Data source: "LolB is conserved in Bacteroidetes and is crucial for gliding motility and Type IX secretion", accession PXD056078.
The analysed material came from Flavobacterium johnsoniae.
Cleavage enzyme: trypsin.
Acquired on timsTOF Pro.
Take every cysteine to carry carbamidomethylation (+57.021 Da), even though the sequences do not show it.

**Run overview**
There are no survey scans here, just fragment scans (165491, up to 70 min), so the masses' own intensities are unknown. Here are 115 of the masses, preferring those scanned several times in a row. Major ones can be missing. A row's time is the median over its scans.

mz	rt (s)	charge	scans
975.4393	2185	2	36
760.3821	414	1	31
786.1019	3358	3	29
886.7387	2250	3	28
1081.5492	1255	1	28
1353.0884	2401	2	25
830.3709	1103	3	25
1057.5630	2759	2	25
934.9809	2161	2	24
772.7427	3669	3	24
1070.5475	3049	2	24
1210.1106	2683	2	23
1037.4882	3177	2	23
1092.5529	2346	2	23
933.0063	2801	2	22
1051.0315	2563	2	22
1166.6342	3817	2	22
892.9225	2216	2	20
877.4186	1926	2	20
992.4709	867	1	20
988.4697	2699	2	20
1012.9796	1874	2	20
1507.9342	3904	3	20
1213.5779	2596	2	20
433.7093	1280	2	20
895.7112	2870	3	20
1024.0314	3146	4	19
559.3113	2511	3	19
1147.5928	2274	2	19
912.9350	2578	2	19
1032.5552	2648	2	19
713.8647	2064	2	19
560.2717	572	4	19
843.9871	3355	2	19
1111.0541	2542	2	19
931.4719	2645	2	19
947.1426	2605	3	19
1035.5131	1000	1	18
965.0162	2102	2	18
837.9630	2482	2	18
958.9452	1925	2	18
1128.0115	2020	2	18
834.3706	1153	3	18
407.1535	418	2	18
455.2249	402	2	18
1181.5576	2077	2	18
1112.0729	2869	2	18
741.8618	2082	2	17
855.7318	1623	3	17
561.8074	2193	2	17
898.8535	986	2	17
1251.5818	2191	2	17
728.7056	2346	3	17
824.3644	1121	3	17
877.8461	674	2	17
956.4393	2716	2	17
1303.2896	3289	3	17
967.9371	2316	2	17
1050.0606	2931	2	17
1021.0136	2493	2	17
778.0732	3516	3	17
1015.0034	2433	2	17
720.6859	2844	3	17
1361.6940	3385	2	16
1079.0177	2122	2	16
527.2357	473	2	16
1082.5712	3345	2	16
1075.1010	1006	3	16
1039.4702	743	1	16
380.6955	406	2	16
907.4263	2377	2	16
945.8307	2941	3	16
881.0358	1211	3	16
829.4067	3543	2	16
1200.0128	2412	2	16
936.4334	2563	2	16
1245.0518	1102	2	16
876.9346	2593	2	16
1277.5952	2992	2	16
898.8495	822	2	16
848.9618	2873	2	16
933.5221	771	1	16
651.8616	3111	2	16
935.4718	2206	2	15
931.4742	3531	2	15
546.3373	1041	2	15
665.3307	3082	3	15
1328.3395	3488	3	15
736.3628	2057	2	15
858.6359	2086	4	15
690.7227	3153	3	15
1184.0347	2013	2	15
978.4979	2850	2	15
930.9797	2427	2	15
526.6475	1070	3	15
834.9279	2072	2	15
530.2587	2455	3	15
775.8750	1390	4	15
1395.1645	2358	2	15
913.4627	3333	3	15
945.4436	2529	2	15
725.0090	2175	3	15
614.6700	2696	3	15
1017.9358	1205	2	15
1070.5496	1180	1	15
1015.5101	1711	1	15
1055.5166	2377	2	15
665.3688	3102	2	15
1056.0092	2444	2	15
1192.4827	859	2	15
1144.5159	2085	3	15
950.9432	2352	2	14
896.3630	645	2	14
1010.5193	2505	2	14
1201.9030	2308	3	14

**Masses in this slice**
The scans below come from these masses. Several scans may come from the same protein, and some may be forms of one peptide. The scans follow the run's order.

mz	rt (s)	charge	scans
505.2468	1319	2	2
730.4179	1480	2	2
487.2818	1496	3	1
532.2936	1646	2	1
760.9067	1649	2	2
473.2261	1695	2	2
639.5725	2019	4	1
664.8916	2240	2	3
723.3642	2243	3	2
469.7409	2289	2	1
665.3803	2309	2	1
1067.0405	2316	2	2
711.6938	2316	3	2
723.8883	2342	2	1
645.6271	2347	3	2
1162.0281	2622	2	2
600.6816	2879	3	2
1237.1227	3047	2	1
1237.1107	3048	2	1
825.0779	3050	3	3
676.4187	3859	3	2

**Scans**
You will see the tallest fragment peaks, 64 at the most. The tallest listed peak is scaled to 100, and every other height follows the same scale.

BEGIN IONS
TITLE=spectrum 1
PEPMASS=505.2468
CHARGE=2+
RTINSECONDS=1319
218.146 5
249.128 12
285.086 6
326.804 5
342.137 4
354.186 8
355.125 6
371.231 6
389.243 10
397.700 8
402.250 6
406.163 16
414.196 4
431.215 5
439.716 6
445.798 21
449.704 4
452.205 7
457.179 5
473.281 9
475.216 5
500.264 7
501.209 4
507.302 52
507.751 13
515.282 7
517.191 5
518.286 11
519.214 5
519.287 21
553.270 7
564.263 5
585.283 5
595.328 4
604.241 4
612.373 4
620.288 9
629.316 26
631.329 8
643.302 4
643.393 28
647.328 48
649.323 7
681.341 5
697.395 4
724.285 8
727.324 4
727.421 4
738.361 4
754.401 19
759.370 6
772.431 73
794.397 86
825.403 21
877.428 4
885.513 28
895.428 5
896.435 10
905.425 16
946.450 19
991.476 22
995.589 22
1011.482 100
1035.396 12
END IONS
Top candidate: NTFEEIEK - near certain
Assignments: 371.231: y3-H2O+; 389.243: y3+; 397.700: y6++; 406.163: internal FEE; 439.716: y7-NH3++; 500.264: y4-H2O+; 518.286: y4+; 629.316: y5-H2O+; 647.328: y5+; 794.397: y6+; 877.428: y7-H2O+; 895.428: y7+

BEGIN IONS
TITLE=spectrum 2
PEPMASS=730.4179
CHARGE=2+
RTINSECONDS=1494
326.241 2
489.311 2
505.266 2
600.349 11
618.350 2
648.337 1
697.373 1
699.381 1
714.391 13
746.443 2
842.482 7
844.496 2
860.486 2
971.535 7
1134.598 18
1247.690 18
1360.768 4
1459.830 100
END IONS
Top candidate: VIIYEKNPTIGGR - near certain
Assignments: 326.241: b3+; 489.311: b4+; 600.349: y6+; 618.350: b5+; 697.373: y7-NH3+; 714.391: y7+; 746.443: b6+; 842.482: y8+; 860.486: b7+; 971.535: y9+; 1134.598: y10+; 1247.690: y11+; 1360.768: y12+; 1459.830: parent+

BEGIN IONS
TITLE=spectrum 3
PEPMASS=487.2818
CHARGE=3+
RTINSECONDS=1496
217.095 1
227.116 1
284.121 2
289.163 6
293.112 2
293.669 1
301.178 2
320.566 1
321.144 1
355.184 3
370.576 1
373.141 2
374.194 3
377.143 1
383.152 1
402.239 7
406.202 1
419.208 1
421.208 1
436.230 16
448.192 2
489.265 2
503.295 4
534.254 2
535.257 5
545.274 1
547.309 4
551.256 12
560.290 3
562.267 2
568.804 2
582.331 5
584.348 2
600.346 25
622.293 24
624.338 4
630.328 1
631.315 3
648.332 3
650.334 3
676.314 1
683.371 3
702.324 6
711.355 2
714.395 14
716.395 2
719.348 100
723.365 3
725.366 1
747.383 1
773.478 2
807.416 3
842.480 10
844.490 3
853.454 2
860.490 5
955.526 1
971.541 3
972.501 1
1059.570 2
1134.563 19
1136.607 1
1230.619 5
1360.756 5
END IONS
Same neutral mass as scan 2, in a different charge state and at about the same time. The peaks in common include that scan's b7+, y6+, y7+, y8+, y9+ and y12+.
Top candidate: VIIYEKNPTIGGR - near certain
Assignments: 289.163: y3+; 402.239: y4+; 421.208: internal YEK; 503.295: y5+; 582.331: y6-H2O+; 600.346: y6+; 624.338: y11++; 714.395: y7+; 842.480: y8+; 860.490: b7+; 971.541: y9+; 1360.756: y12+

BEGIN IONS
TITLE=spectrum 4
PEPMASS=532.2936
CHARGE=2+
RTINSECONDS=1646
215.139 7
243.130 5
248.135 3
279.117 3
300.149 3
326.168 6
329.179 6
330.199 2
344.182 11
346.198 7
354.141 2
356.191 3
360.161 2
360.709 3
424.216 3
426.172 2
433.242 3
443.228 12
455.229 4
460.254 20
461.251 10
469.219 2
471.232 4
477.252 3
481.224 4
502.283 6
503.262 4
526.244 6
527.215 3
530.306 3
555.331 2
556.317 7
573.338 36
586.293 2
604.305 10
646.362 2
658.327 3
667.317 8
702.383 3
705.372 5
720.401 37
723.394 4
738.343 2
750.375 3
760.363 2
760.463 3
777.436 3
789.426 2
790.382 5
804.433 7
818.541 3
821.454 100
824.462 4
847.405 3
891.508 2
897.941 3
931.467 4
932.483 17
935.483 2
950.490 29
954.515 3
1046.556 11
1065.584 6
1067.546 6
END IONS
Top candidate: LETFINQAK - near certain
Assignments: 215.139: a2+; 243.130: b2+; 326.168: b3-H2O+; 329.179: y3-NH3+; 344.182: b3+; 356.191: internal INQ; 360.709: y6++; 443.228: y4-NH3+; 460.254: y4+; 503.262: internal FINQ; 556.317: y5-NH3+; 573.338: y5+; 720.401: y6+; 804.433: y7-NH3+; 821.454: y7+; 932.483: y8-H2O+; 950.490: y8+

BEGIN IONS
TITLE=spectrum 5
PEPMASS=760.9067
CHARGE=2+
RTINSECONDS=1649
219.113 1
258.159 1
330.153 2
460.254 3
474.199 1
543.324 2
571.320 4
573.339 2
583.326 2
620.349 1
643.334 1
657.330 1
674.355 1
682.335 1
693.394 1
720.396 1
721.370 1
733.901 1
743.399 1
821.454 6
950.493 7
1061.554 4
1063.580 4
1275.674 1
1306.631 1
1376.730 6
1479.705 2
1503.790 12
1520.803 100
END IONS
Against scan 4, this peptide measures about 457.23 Da heavier. The peaks in common include scan 4's y4+, y5+, y6+, y7+ and y8+.
Top candidate: GSGQKLETFINQAK - near certain
Assignments: 460.254: y4+; 543.324: a6+; 571.320: b6+; 573.339: y5+; 643.334: b12-H2O++; 720.396: y6+; 821.454: y7+; 950.493: y8+; 1061.554: b10+; 1063.580: y9+; 1376.730: y12+; 1520.803: parent+

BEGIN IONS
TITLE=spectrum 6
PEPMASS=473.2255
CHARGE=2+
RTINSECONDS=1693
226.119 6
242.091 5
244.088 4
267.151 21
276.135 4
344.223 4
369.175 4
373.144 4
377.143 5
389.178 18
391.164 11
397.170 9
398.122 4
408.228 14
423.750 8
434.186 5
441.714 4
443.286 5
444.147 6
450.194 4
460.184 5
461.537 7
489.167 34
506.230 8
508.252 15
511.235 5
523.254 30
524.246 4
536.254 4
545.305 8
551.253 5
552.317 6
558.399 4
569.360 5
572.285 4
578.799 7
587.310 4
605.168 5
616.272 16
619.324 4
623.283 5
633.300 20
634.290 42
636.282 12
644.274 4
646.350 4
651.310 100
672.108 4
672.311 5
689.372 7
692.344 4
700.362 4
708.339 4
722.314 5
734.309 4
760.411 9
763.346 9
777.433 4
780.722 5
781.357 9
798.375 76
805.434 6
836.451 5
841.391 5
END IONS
Top candidate: FFQDFNK - near certain
Assignments: 267.151: a2+; 276.135: internal FQ; 377.143: internal DFN; 391.164: internal FQD; 408.228: y3+; 506.230: y4-NH3+; 523.254: y4+; 633.300: y5-H2O+; 634.290: y5-NH3+; 651.310: y5+; 781.357: y6-NH3+; 798.375: y6+

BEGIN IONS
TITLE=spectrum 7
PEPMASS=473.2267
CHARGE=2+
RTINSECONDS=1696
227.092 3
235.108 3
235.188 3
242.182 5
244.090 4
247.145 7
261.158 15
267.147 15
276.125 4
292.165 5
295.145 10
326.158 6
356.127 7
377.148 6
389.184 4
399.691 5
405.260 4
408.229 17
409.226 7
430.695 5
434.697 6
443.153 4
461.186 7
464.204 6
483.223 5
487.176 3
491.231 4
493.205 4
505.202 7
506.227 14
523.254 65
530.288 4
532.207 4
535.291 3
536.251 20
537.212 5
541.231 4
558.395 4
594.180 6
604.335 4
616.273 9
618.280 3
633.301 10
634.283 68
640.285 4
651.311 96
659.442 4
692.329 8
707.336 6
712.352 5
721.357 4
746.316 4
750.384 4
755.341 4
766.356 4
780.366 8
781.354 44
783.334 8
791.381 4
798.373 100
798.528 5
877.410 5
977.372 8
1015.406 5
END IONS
The same precursor as scan 6 and at about the same time. The peaks in common include that scan's y3+, y4+, y5+ and y6+.
Top candidate: FFQDFNK - near certain
Assignments: 261.158: y2+; 267.147: a2+; 295.145: b2+; 326.158: y5++; 377.148: internal DFN; 399.691: y6++; 408.229: y3+; 505.202: internal QDFN; 506.227: y4-NH3+; 523.254: y4+; 633.301: y5-H2O+; 634.283: y5-NH3+; 651.311: y5+; 780.366: y6-H2O+; 781.354: y6-NH3+; 798.373: y6+

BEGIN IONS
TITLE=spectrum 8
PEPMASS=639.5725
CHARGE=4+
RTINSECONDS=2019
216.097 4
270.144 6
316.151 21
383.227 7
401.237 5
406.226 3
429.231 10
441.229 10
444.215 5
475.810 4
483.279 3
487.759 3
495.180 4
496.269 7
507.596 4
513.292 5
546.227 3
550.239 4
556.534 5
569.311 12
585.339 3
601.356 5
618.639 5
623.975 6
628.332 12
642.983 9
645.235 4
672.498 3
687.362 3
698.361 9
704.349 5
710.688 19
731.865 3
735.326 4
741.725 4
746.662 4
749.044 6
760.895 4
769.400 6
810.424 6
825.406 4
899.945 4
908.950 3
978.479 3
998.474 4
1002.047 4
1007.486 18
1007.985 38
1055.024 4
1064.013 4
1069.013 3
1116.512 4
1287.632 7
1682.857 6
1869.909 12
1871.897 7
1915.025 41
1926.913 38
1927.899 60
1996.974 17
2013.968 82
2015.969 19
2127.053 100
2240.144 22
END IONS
Top candidate: SDIILSGADYQHTETLLEKEHR - near certain
Assignments: 216.097: internal SGA; 316.151: b3+; 401.237: a4+; 406.226: y6++; 429.231: b4+; 507.596: y12+++; 513.292: y8++; 569.311: y4+; 623.975: y15+++; 628.332: y10++; 642.983: y16+++; 698.361: y5+; 760.895: y12++; 899.945: y14++; 998.474: y17-H2O++; 1007.486: y17++; 1007.985: y17++ iso1; 1055.024: y18-H2O++; 1869.909: y15+; 1926.913: y16+; 2013.968: y17+; 2127.053: y18+; 2240.144: y19+

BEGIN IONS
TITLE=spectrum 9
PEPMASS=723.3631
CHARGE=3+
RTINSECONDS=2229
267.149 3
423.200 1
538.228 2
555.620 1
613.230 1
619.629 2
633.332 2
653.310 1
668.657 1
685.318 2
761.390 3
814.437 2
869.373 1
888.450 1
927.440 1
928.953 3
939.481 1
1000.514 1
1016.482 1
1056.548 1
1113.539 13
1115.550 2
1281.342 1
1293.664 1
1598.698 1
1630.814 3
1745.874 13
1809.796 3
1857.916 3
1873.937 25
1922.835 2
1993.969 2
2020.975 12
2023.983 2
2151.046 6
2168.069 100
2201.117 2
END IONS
Compared with scan 7, this peptide measures about 1222.63 Da heavier. Moved by the same mass: that scan's y4+ to 1745.874 (y14+ here), y5+ to 1873.937 (y15+ here), y6+ to 2020.975 (y16+ here).
Top candidate: FFQDFNKKPSDYYELVK - near certain
Assignments: 267.149: a2+; 423.200: b3+; 538.228: b4+; 814.437: y6+; 927.440: b7+; 928.953: y15-NH3++; 1016.482: y8+; 1113.539: y9+; 1745.874: y14+; 1809.796: b14+; 1873.937: y15+; 2020.975: y16+; 2168.069: parent+

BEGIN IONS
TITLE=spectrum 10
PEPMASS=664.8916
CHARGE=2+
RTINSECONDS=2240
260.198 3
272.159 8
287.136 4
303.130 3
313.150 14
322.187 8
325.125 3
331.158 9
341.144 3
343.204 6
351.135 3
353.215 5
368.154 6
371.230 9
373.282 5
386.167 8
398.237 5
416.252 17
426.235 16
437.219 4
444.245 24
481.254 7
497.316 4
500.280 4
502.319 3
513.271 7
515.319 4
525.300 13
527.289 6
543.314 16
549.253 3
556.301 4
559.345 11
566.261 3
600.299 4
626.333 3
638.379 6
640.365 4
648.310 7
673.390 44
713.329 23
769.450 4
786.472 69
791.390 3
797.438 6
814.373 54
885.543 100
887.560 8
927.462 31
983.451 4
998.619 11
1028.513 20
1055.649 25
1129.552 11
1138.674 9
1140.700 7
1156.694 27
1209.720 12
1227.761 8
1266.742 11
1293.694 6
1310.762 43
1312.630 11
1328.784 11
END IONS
Top candidate: TATGIVINGEIIK - near certain
Assignments: 260.198: y2+; 272.159: internal TGI; 313.150: b4-H2O+; 331.158: b4+; 371.230: internal TGIV; 373.282: y3+; 416.252: a5+; 426.235: b5-H2O+; 444.245: b5+; 502.319: y4+; 515.319: a6+; 525.300: b6-H2O+; 543.314: b6+; 559.345: y5+; 638.379: b7-H2O+; 673.390: y6+; 769.450: y7-NH3+; 786.472: y7+; 885.543: y8+; 998.619: y9+; 1055.649: y10+; 1138.674: y11-H2O+; 1156.694: y11+; 1209.720: y12-H2O+; 1328.784: parent+
Further peaks fit a co-eluting peptide: SNTTLTFEDFR/2 at m/z 665.82, with 303.130: b3+; 322.187: y2+; 566.261: y4+; 713.329: y5+; 814.373: y6+; 927.462: y7+; 1129.552: y9+

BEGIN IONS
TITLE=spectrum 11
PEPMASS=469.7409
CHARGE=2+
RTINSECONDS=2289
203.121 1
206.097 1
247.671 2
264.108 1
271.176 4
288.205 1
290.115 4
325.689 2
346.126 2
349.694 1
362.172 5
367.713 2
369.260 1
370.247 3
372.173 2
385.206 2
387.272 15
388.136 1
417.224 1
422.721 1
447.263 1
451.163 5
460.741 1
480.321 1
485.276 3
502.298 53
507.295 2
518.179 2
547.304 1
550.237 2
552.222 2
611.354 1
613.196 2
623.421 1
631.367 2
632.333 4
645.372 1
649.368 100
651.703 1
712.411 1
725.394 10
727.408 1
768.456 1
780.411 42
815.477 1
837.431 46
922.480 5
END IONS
Top candidate: TGMFDVIR - near certain
Assignments: 271.176: y2-NH3+; 288.205: y2+; 290.115: b3+; 362.172: internal FDV; 369.260: y3-H2O+; 370.247: y3-NH3+; 387.272: y3+; 451.163: internal GMFD; 460.741: parent-H2O++; 485.276: y4-NH3+; 502.298: y4+; 552.222: b5+; 631.367: y5-H2O+; 632.333: y5-NH3+; 649.368: y5+; 780.411: y6+; 837.431: y7+

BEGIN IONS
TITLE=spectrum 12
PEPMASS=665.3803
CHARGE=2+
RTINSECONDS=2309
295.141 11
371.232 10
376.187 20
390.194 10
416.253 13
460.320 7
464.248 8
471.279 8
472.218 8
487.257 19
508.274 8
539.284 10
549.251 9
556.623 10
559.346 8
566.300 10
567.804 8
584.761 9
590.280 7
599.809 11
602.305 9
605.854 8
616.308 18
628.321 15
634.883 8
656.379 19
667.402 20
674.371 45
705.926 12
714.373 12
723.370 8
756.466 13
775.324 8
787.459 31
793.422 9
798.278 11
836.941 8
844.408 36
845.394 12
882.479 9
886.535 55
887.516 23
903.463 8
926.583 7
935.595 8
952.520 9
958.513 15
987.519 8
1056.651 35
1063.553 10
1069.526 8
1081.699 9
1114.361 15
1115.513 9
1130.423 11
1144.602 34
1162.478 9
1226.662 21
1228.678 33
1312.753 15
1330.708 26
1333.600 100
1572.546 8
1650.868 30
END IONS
Relative to scan 10, this peptide measures about 0.98 Da heavier. Recurring here: scan 10's y5+. Shifted by that mass: that scan's y6+ to 674.371, y7+ to 787.459, y8+ to 886.535.
Top candidate: TATGIVIN[Deamidated]GEIIK - likely
Assignments: 559.346: y5+; 605.854: y12-H2O++; 656.379: parent-H2O++; 674.371: y6+; 787.459: y7+; 886.535: y8+; 1056.651: y10+

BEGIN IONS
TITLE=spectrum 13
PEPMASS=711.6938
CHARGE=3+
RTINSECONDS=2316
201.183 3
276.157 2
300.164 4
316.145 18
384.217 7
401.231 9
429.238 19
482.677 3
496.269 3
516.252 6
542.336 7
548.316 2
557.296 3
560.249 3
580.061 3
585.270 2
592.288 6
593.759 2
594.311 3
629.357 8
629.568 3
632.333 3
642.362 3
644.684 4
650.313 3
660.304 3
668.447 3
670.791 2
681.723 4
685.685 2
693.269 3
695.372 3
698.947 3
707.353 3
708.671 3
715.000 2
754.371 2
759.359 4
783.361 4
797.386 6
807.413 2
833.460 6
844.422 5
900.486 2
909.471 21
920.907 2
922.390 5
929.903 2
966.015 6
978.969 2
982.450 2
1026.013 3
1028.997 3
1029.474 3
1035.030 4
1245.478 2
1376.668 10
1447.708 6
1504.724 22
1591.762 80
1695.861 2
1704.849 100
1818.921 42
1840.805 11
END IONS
Relative to scan 8, the neutral mass is about 422.20 Da lighter. Recurring here: that scan's b3+ and b4+. Moved by the same mass: scan 8's y5+ to 276.157 (y2+ here), y15+ to 1447.708 (y12+ here), y16+ to 1504.724 (y13+ here), y17+ to 1591.762 (y14+ here), y18+ to 1704.849 (y15+ here).
Top candidate: SDIILSGADYQHTETLLEK - near certain
Assignments: 276.157: y2+; 316.145: b3+; 429.238: b4+; 629.357: b6+; 833.460: y7+; 844.422: y15-NH3++; 909.471: y16++; 966.015: y17++; 1376.668: y11+; 1447.708: y12+; 1504.724: y13+; 1591.762: y14+; 1704.849: y15+

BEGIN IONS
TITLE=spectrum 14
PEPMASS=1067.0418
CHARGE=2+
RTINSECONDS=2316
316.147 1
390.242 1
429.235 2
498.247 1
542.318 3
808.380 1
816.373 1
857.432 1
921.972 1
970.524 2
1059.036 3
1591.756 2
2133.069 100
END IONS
Same neutral mass as scan 13, at another charge and at about the same time. The peaks in common include scan 13's b3+, b4+ and y14+.
Top candidate: SDIILSGADYQHTETLLEK - very likely
Assignments: 316.147: b3+; 429.235: b4+; 542.318: b5+; 816.373: b15++; 970.524: y8+; 1591.756: y14+; 2133.069: parent+

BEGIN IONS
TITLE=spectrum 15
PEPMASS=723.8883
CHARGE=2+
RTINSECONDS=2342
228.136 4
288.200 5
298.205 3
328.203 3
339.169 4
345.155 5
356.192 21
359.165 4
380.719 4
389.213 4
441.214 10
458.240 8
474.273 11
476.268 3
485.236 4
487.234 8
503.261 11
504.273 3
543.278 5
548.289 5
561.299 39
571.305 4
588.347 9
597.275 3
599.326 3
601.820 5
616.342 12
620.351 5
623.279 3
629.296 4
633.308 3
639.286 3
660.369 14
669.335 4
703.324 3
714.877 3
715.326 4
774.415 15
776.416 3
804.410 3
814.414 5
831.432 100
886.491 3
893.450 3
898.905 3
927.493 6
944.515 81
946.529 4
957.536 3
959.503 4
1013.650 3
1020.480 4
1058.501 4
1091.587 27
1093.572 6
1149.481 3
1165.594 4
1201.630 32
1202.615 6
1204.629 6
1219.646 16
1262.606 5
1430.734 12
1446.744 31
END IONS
Top candidate: LNQFLGNVSADIR - near certain
Assignments: 228.136: b2+; 288.200: y2+; 328.203: a3+; 339.169: b3-NH3+; 356.192: b3+; 474.273: y4+; 503.261: b4+; 561.299: y5+; 588.347: a5+; 599.326: b5-NH3+; 601.820: y11-NH3++; 616.342: b5+; 660.369: y6+; 714.877: parent-H2O++; 774.415: y7+; 814.414: y8-NH3+; 831.432: y8+; 886.491: b8+; 927.493: y9-NH3+; 944.515: y9+; 1091.587: y10+; 1201.630: y11-H2O+; 1202.615: y11-NH3+; 1219.646: y11+

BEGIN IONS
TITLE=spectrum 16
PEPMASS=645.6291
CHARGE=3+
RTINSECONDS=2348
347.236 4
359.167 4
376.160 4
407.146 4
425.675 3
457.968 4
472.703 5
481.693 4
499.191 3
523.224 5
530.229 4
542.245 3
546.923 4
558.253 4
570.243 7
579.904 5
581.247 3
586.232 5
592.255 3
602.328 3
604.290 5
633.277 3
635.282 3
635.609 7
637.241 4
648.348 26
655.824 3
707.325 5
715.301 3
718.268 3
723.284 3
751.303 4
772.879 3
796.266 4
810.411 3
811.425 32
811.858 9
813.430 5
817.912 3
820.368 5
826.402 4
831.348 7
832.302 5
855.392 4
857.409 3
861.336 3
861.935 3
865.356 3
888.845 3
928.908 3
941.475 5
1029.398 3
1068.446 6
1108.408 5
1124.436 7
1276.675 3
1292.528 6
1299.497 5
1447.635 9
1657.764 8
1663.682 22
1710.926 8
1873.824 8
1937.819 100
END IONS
Top candidate: no reliable match

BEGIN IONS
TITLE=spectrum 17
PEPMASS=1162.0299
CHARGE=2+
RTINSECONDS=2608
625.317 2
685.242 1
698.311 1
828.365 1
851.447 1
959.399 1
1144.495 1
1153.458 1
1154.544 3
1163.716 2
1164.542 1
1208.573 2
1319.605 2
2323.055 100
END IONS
Top candidate: no reliable match

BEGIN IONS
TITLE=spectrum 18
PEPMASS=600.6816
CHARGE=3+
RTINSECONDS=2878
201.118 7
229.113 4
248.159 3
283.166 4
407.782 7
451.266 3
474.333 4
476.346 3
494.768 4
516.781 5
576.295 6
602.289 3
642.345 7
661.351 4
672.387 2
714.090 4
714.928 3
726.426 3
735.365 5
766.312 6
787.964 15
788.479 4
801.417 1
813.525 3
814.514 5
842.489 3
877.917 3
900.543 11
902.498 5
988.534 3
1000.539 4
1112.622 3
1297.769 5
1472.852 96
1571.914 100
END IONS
Top candidate: DLVYRPGVSPLELITK - very likely
Assignments: 248.159: y2+; 474.333: y4+; 801.417: b7+; 900.543: y8+; 1472.852: y13+; 1571.914: y14+

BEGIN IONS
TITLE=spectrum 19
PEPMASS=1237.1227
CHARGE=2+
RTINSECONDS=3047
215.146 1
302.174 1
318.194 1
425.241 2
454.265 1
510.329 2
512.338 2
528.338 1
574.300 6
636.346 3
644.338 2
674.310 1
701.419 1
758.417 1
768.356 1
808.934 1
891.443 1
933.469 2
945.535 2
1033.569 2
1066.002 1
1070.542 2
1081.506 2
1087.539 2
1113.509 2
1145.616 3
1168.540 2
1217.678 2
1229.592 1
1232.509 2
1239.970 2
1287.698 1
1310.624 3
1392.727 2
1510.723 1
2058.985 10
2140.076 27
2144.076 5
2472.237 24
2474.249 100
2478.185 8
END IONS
Top candidate: TISIIGSGFSSLAASCYLAQQGNK - very likely
Assignments: 302.174: b3+; 510.329: b5-H2O+; 528.338: b5+; 574.300: y5+; 758.417: y7+; 1081.506: y9+; 1145.616: b12-H2O+; 1168.540: y10+; 1287.698: b14-H2O+; 1310.624: y12+; 1392.727: b15+; 1510.723: y14+; 2058.985: y20+

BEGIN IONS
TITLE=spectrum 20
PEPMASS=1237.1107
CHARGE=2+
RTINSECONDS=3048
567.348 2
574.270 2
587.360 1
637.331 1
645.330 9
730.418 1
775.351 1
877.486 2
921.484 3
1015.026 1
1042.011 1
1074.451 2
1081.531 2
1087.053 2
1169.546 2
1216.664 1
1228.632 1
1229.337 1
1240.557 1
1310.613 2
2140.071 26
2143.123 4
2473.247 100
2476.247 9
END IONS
Top candidate: TISIIGSGFSSLAASCYLAQQGNK - toss-up
Assignments: 567.348: b6-H2O+; 645.330: y6+; 921.484: y8+; 1081.531: y9+; 1216.664: b13-H2O+; 1228.632: parent-NH3++; 1310.613: y12+; 2473.247: parent+

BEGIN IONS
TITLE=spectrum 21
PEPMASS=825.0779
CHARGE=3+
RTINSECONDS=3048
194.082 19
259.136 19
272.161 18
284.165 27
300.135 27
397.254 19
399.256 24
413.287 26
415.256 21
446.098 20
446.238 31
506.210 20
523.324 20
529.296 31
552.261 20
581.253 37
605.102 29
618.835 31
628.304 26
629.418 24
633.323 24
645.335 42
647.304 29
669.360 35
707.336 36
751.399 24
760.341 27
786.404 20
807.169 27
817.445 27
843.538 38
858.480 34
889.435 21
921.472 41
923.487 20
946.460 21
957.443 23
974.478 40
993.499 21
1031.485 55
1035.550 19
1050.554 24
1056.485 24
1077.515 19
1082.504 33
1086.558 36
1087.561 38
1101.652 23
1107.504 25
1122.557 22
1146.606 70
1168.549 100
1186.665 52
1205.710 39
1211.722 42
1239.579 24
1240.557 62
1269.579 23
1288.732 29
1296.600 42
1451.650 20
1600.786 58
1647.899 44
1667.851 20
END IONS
Top candidate: TISIIGSGFSSLAASCYLAQQGNK - very likely
Assignments: 272.161: internal SLA; 284.165: b3-H2O+; 415.256: b4+; 446.238: y4+; 628.304: y6-NH3+; 645.335: y6+; 647.304: y12-NH3++; 858.480: b9-H2O+; 921.472: y8+; 1050.554: b11+; 1086.558: y21++; 1168.549: y10+; 1239.579: y11+

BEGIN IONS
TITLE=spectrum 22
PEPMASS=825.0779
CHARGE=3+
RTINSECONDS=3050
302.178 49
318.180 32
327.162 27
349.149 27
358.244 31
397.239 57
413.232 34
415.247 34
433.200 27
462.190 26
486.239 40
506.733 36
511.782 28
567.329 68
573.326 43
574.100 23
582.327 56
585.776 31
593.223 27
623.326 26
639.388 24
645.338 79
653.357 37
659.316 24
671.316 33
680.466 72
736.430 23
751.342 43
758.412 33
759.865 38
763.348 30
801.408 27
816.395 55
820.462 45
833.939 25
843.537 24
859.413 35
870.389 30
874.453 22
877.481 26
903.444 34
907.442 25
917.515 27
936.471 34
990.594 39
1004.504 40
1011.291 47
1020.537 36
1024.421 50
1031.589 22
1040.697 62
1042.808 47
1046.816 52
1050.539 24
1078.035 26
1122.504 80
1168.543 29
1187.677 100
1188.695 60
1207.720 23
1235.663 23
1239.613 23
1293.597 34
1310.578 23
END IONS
The same precursor as scan 21 and at about the same time. The peaks in common include scan 21's b4+, b11+, y6+ and y10+.
Top candidate: TISIIGSGFSSLAASCYLAQQGNK - very likely
Assignments: 318.180: y3+; 397.239: b4-H2O+; 415.247: b4+; 645.338: y6+; 758.412: y7+; 1050.539: b11+; 1078.035: y21-NH3++; 1168.543: y10+; 1293.597: y12-NH3+

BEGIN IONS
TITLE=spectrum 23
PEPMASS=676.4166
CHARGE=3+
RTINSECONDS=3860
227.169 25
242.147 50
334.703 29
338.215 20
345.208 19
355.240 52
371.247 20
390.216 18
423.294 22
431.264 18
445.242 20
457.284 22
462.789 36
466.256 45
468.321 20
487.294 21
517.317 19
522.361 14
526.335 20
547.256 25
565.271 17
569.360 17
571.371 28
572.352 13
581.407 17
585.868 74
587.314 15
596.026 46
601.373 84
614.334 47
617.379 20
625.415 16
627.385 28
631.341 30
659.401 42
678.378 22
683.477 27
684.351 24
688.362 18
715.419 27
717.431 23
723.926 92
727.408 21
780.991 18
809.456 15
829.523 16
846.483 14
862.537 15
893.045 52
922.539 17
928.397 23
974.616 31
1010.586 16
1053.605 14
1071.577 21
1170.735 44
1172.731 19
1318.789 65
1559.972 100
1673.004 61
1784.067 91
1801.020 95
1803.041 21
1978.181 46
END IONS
Top candidate: LIQILEFPVLFLGAKPTK - near certain
Assignments: 338.215: b3-NH3+; 345.208: y3+; 355.240: b3+; 431.264: y8++; 457.284: internal FPVL; 468.321: b4+; 526.335: y5-H2O+; 581.407: b5+; 585.868: y11++; 601.373: y6+; 659.401: y12++; 715.419: y13-NH3++; 723.926: y13++; 974.616: y9+; 1170.735: y11+; 1673.004: y15+; 1784.067: y16-NH3+

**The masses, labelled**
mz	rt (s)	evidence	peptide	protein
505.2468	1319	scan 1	NTFEEIEK	Phytoene dehydrogenase-related protein (A5FNX2)
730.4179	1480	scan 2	VIIYEKNPTIGGR	Phytoene dehydrogenase-related protein (A5FNX2)
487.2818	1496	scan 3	VIIYEKNPTIGGR	Phytoene dehydrogenase-related protein (A5FNX2)
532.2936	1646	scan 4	LETFINQAK	Phytoene dehydrogenase-related protein (A5FNX2)
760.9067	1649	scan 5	GSGQKLETFINQAK	Phytoene dehydrogenase-related protein (A5FNX2)
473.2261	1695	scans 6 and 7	FFQDFNK	Phytoene dehydrogenase-related protein (A5FNX2)
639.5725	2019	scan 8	SDIILSGADYQHTETLLEKEHR	Phytoene dehydrogenase-related protein (A5FNX2)
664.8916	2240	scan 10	TATGIVINGEIIK	Phytoene dehydrogenase-related protein (A5FNX2)
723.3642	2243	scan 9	FFQDFNKKPSDYYELVK	Phytoene dehydrogenase-related protein (A5FNX2)
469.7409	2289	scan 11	TGMFDVIR	Phytoene dehydrogenase-related protein (A5FNX2)
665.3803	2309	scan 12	TATGIVIN[Deamidated]GEIIK (uncertain)	Phytoene dehydrogenase-related protein (A5FNX2), if the peptide is right
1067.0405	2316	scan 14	SDIILSGADYQHTETLLEK	Phytoene dehydrogenase-related protein (A5FNX2)
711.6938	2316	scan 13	SDIILSGADYQHTETLLEK	Phytoene dehydrogenase-related protein (A5FNX2)
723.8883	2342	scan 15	LNQFLGNVSADIR	Phytoene dehydrogenase-related protein (A5FNX2)
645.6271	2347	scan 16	unknown	-
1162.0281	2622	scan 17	unknown	-
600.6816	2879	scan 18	DLVYRPGVSPLELITK	Phytoene dehydrogenase-related protein (A5FNX2)
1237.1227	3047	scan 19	TISIIGSGFSSLAASCYLAQQGNK	Phytoene dehydrogenase-related protein (A5FNX2)
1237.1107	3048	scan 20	TISIIGSGFSSLAASCYLAQQGNK (uncertain)	Phytoene dehydrogenase-related protein (A5FNX2), if the peptide is right
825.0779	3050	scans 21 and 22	TISIIGSGFSSLAASCYLAQQGNK	Phytoene dehydrogenase-related protein (A5FNX2)
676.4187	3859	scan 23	LIQILEFPVLFLGAKPTK	Phytoene dehydrogenase-related protein (A5FNX2)

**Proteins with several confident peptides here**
- Scans 1, 2, 3, 4, 5, 6, 7, 8, 9, 10, 11, 13, 14, 15, 18, 19, 21, 22 and 23: 14 peptides of Phytoene dehydrogenase-related protein (Fjoh_0057, A5FNX2). These scans cover residues 4-40, 67-83, 109-130, 139-154, 160-172, 180-197, 219-226 and 254-288 of its 488 residues. Scans 12 and 20 may belong here too.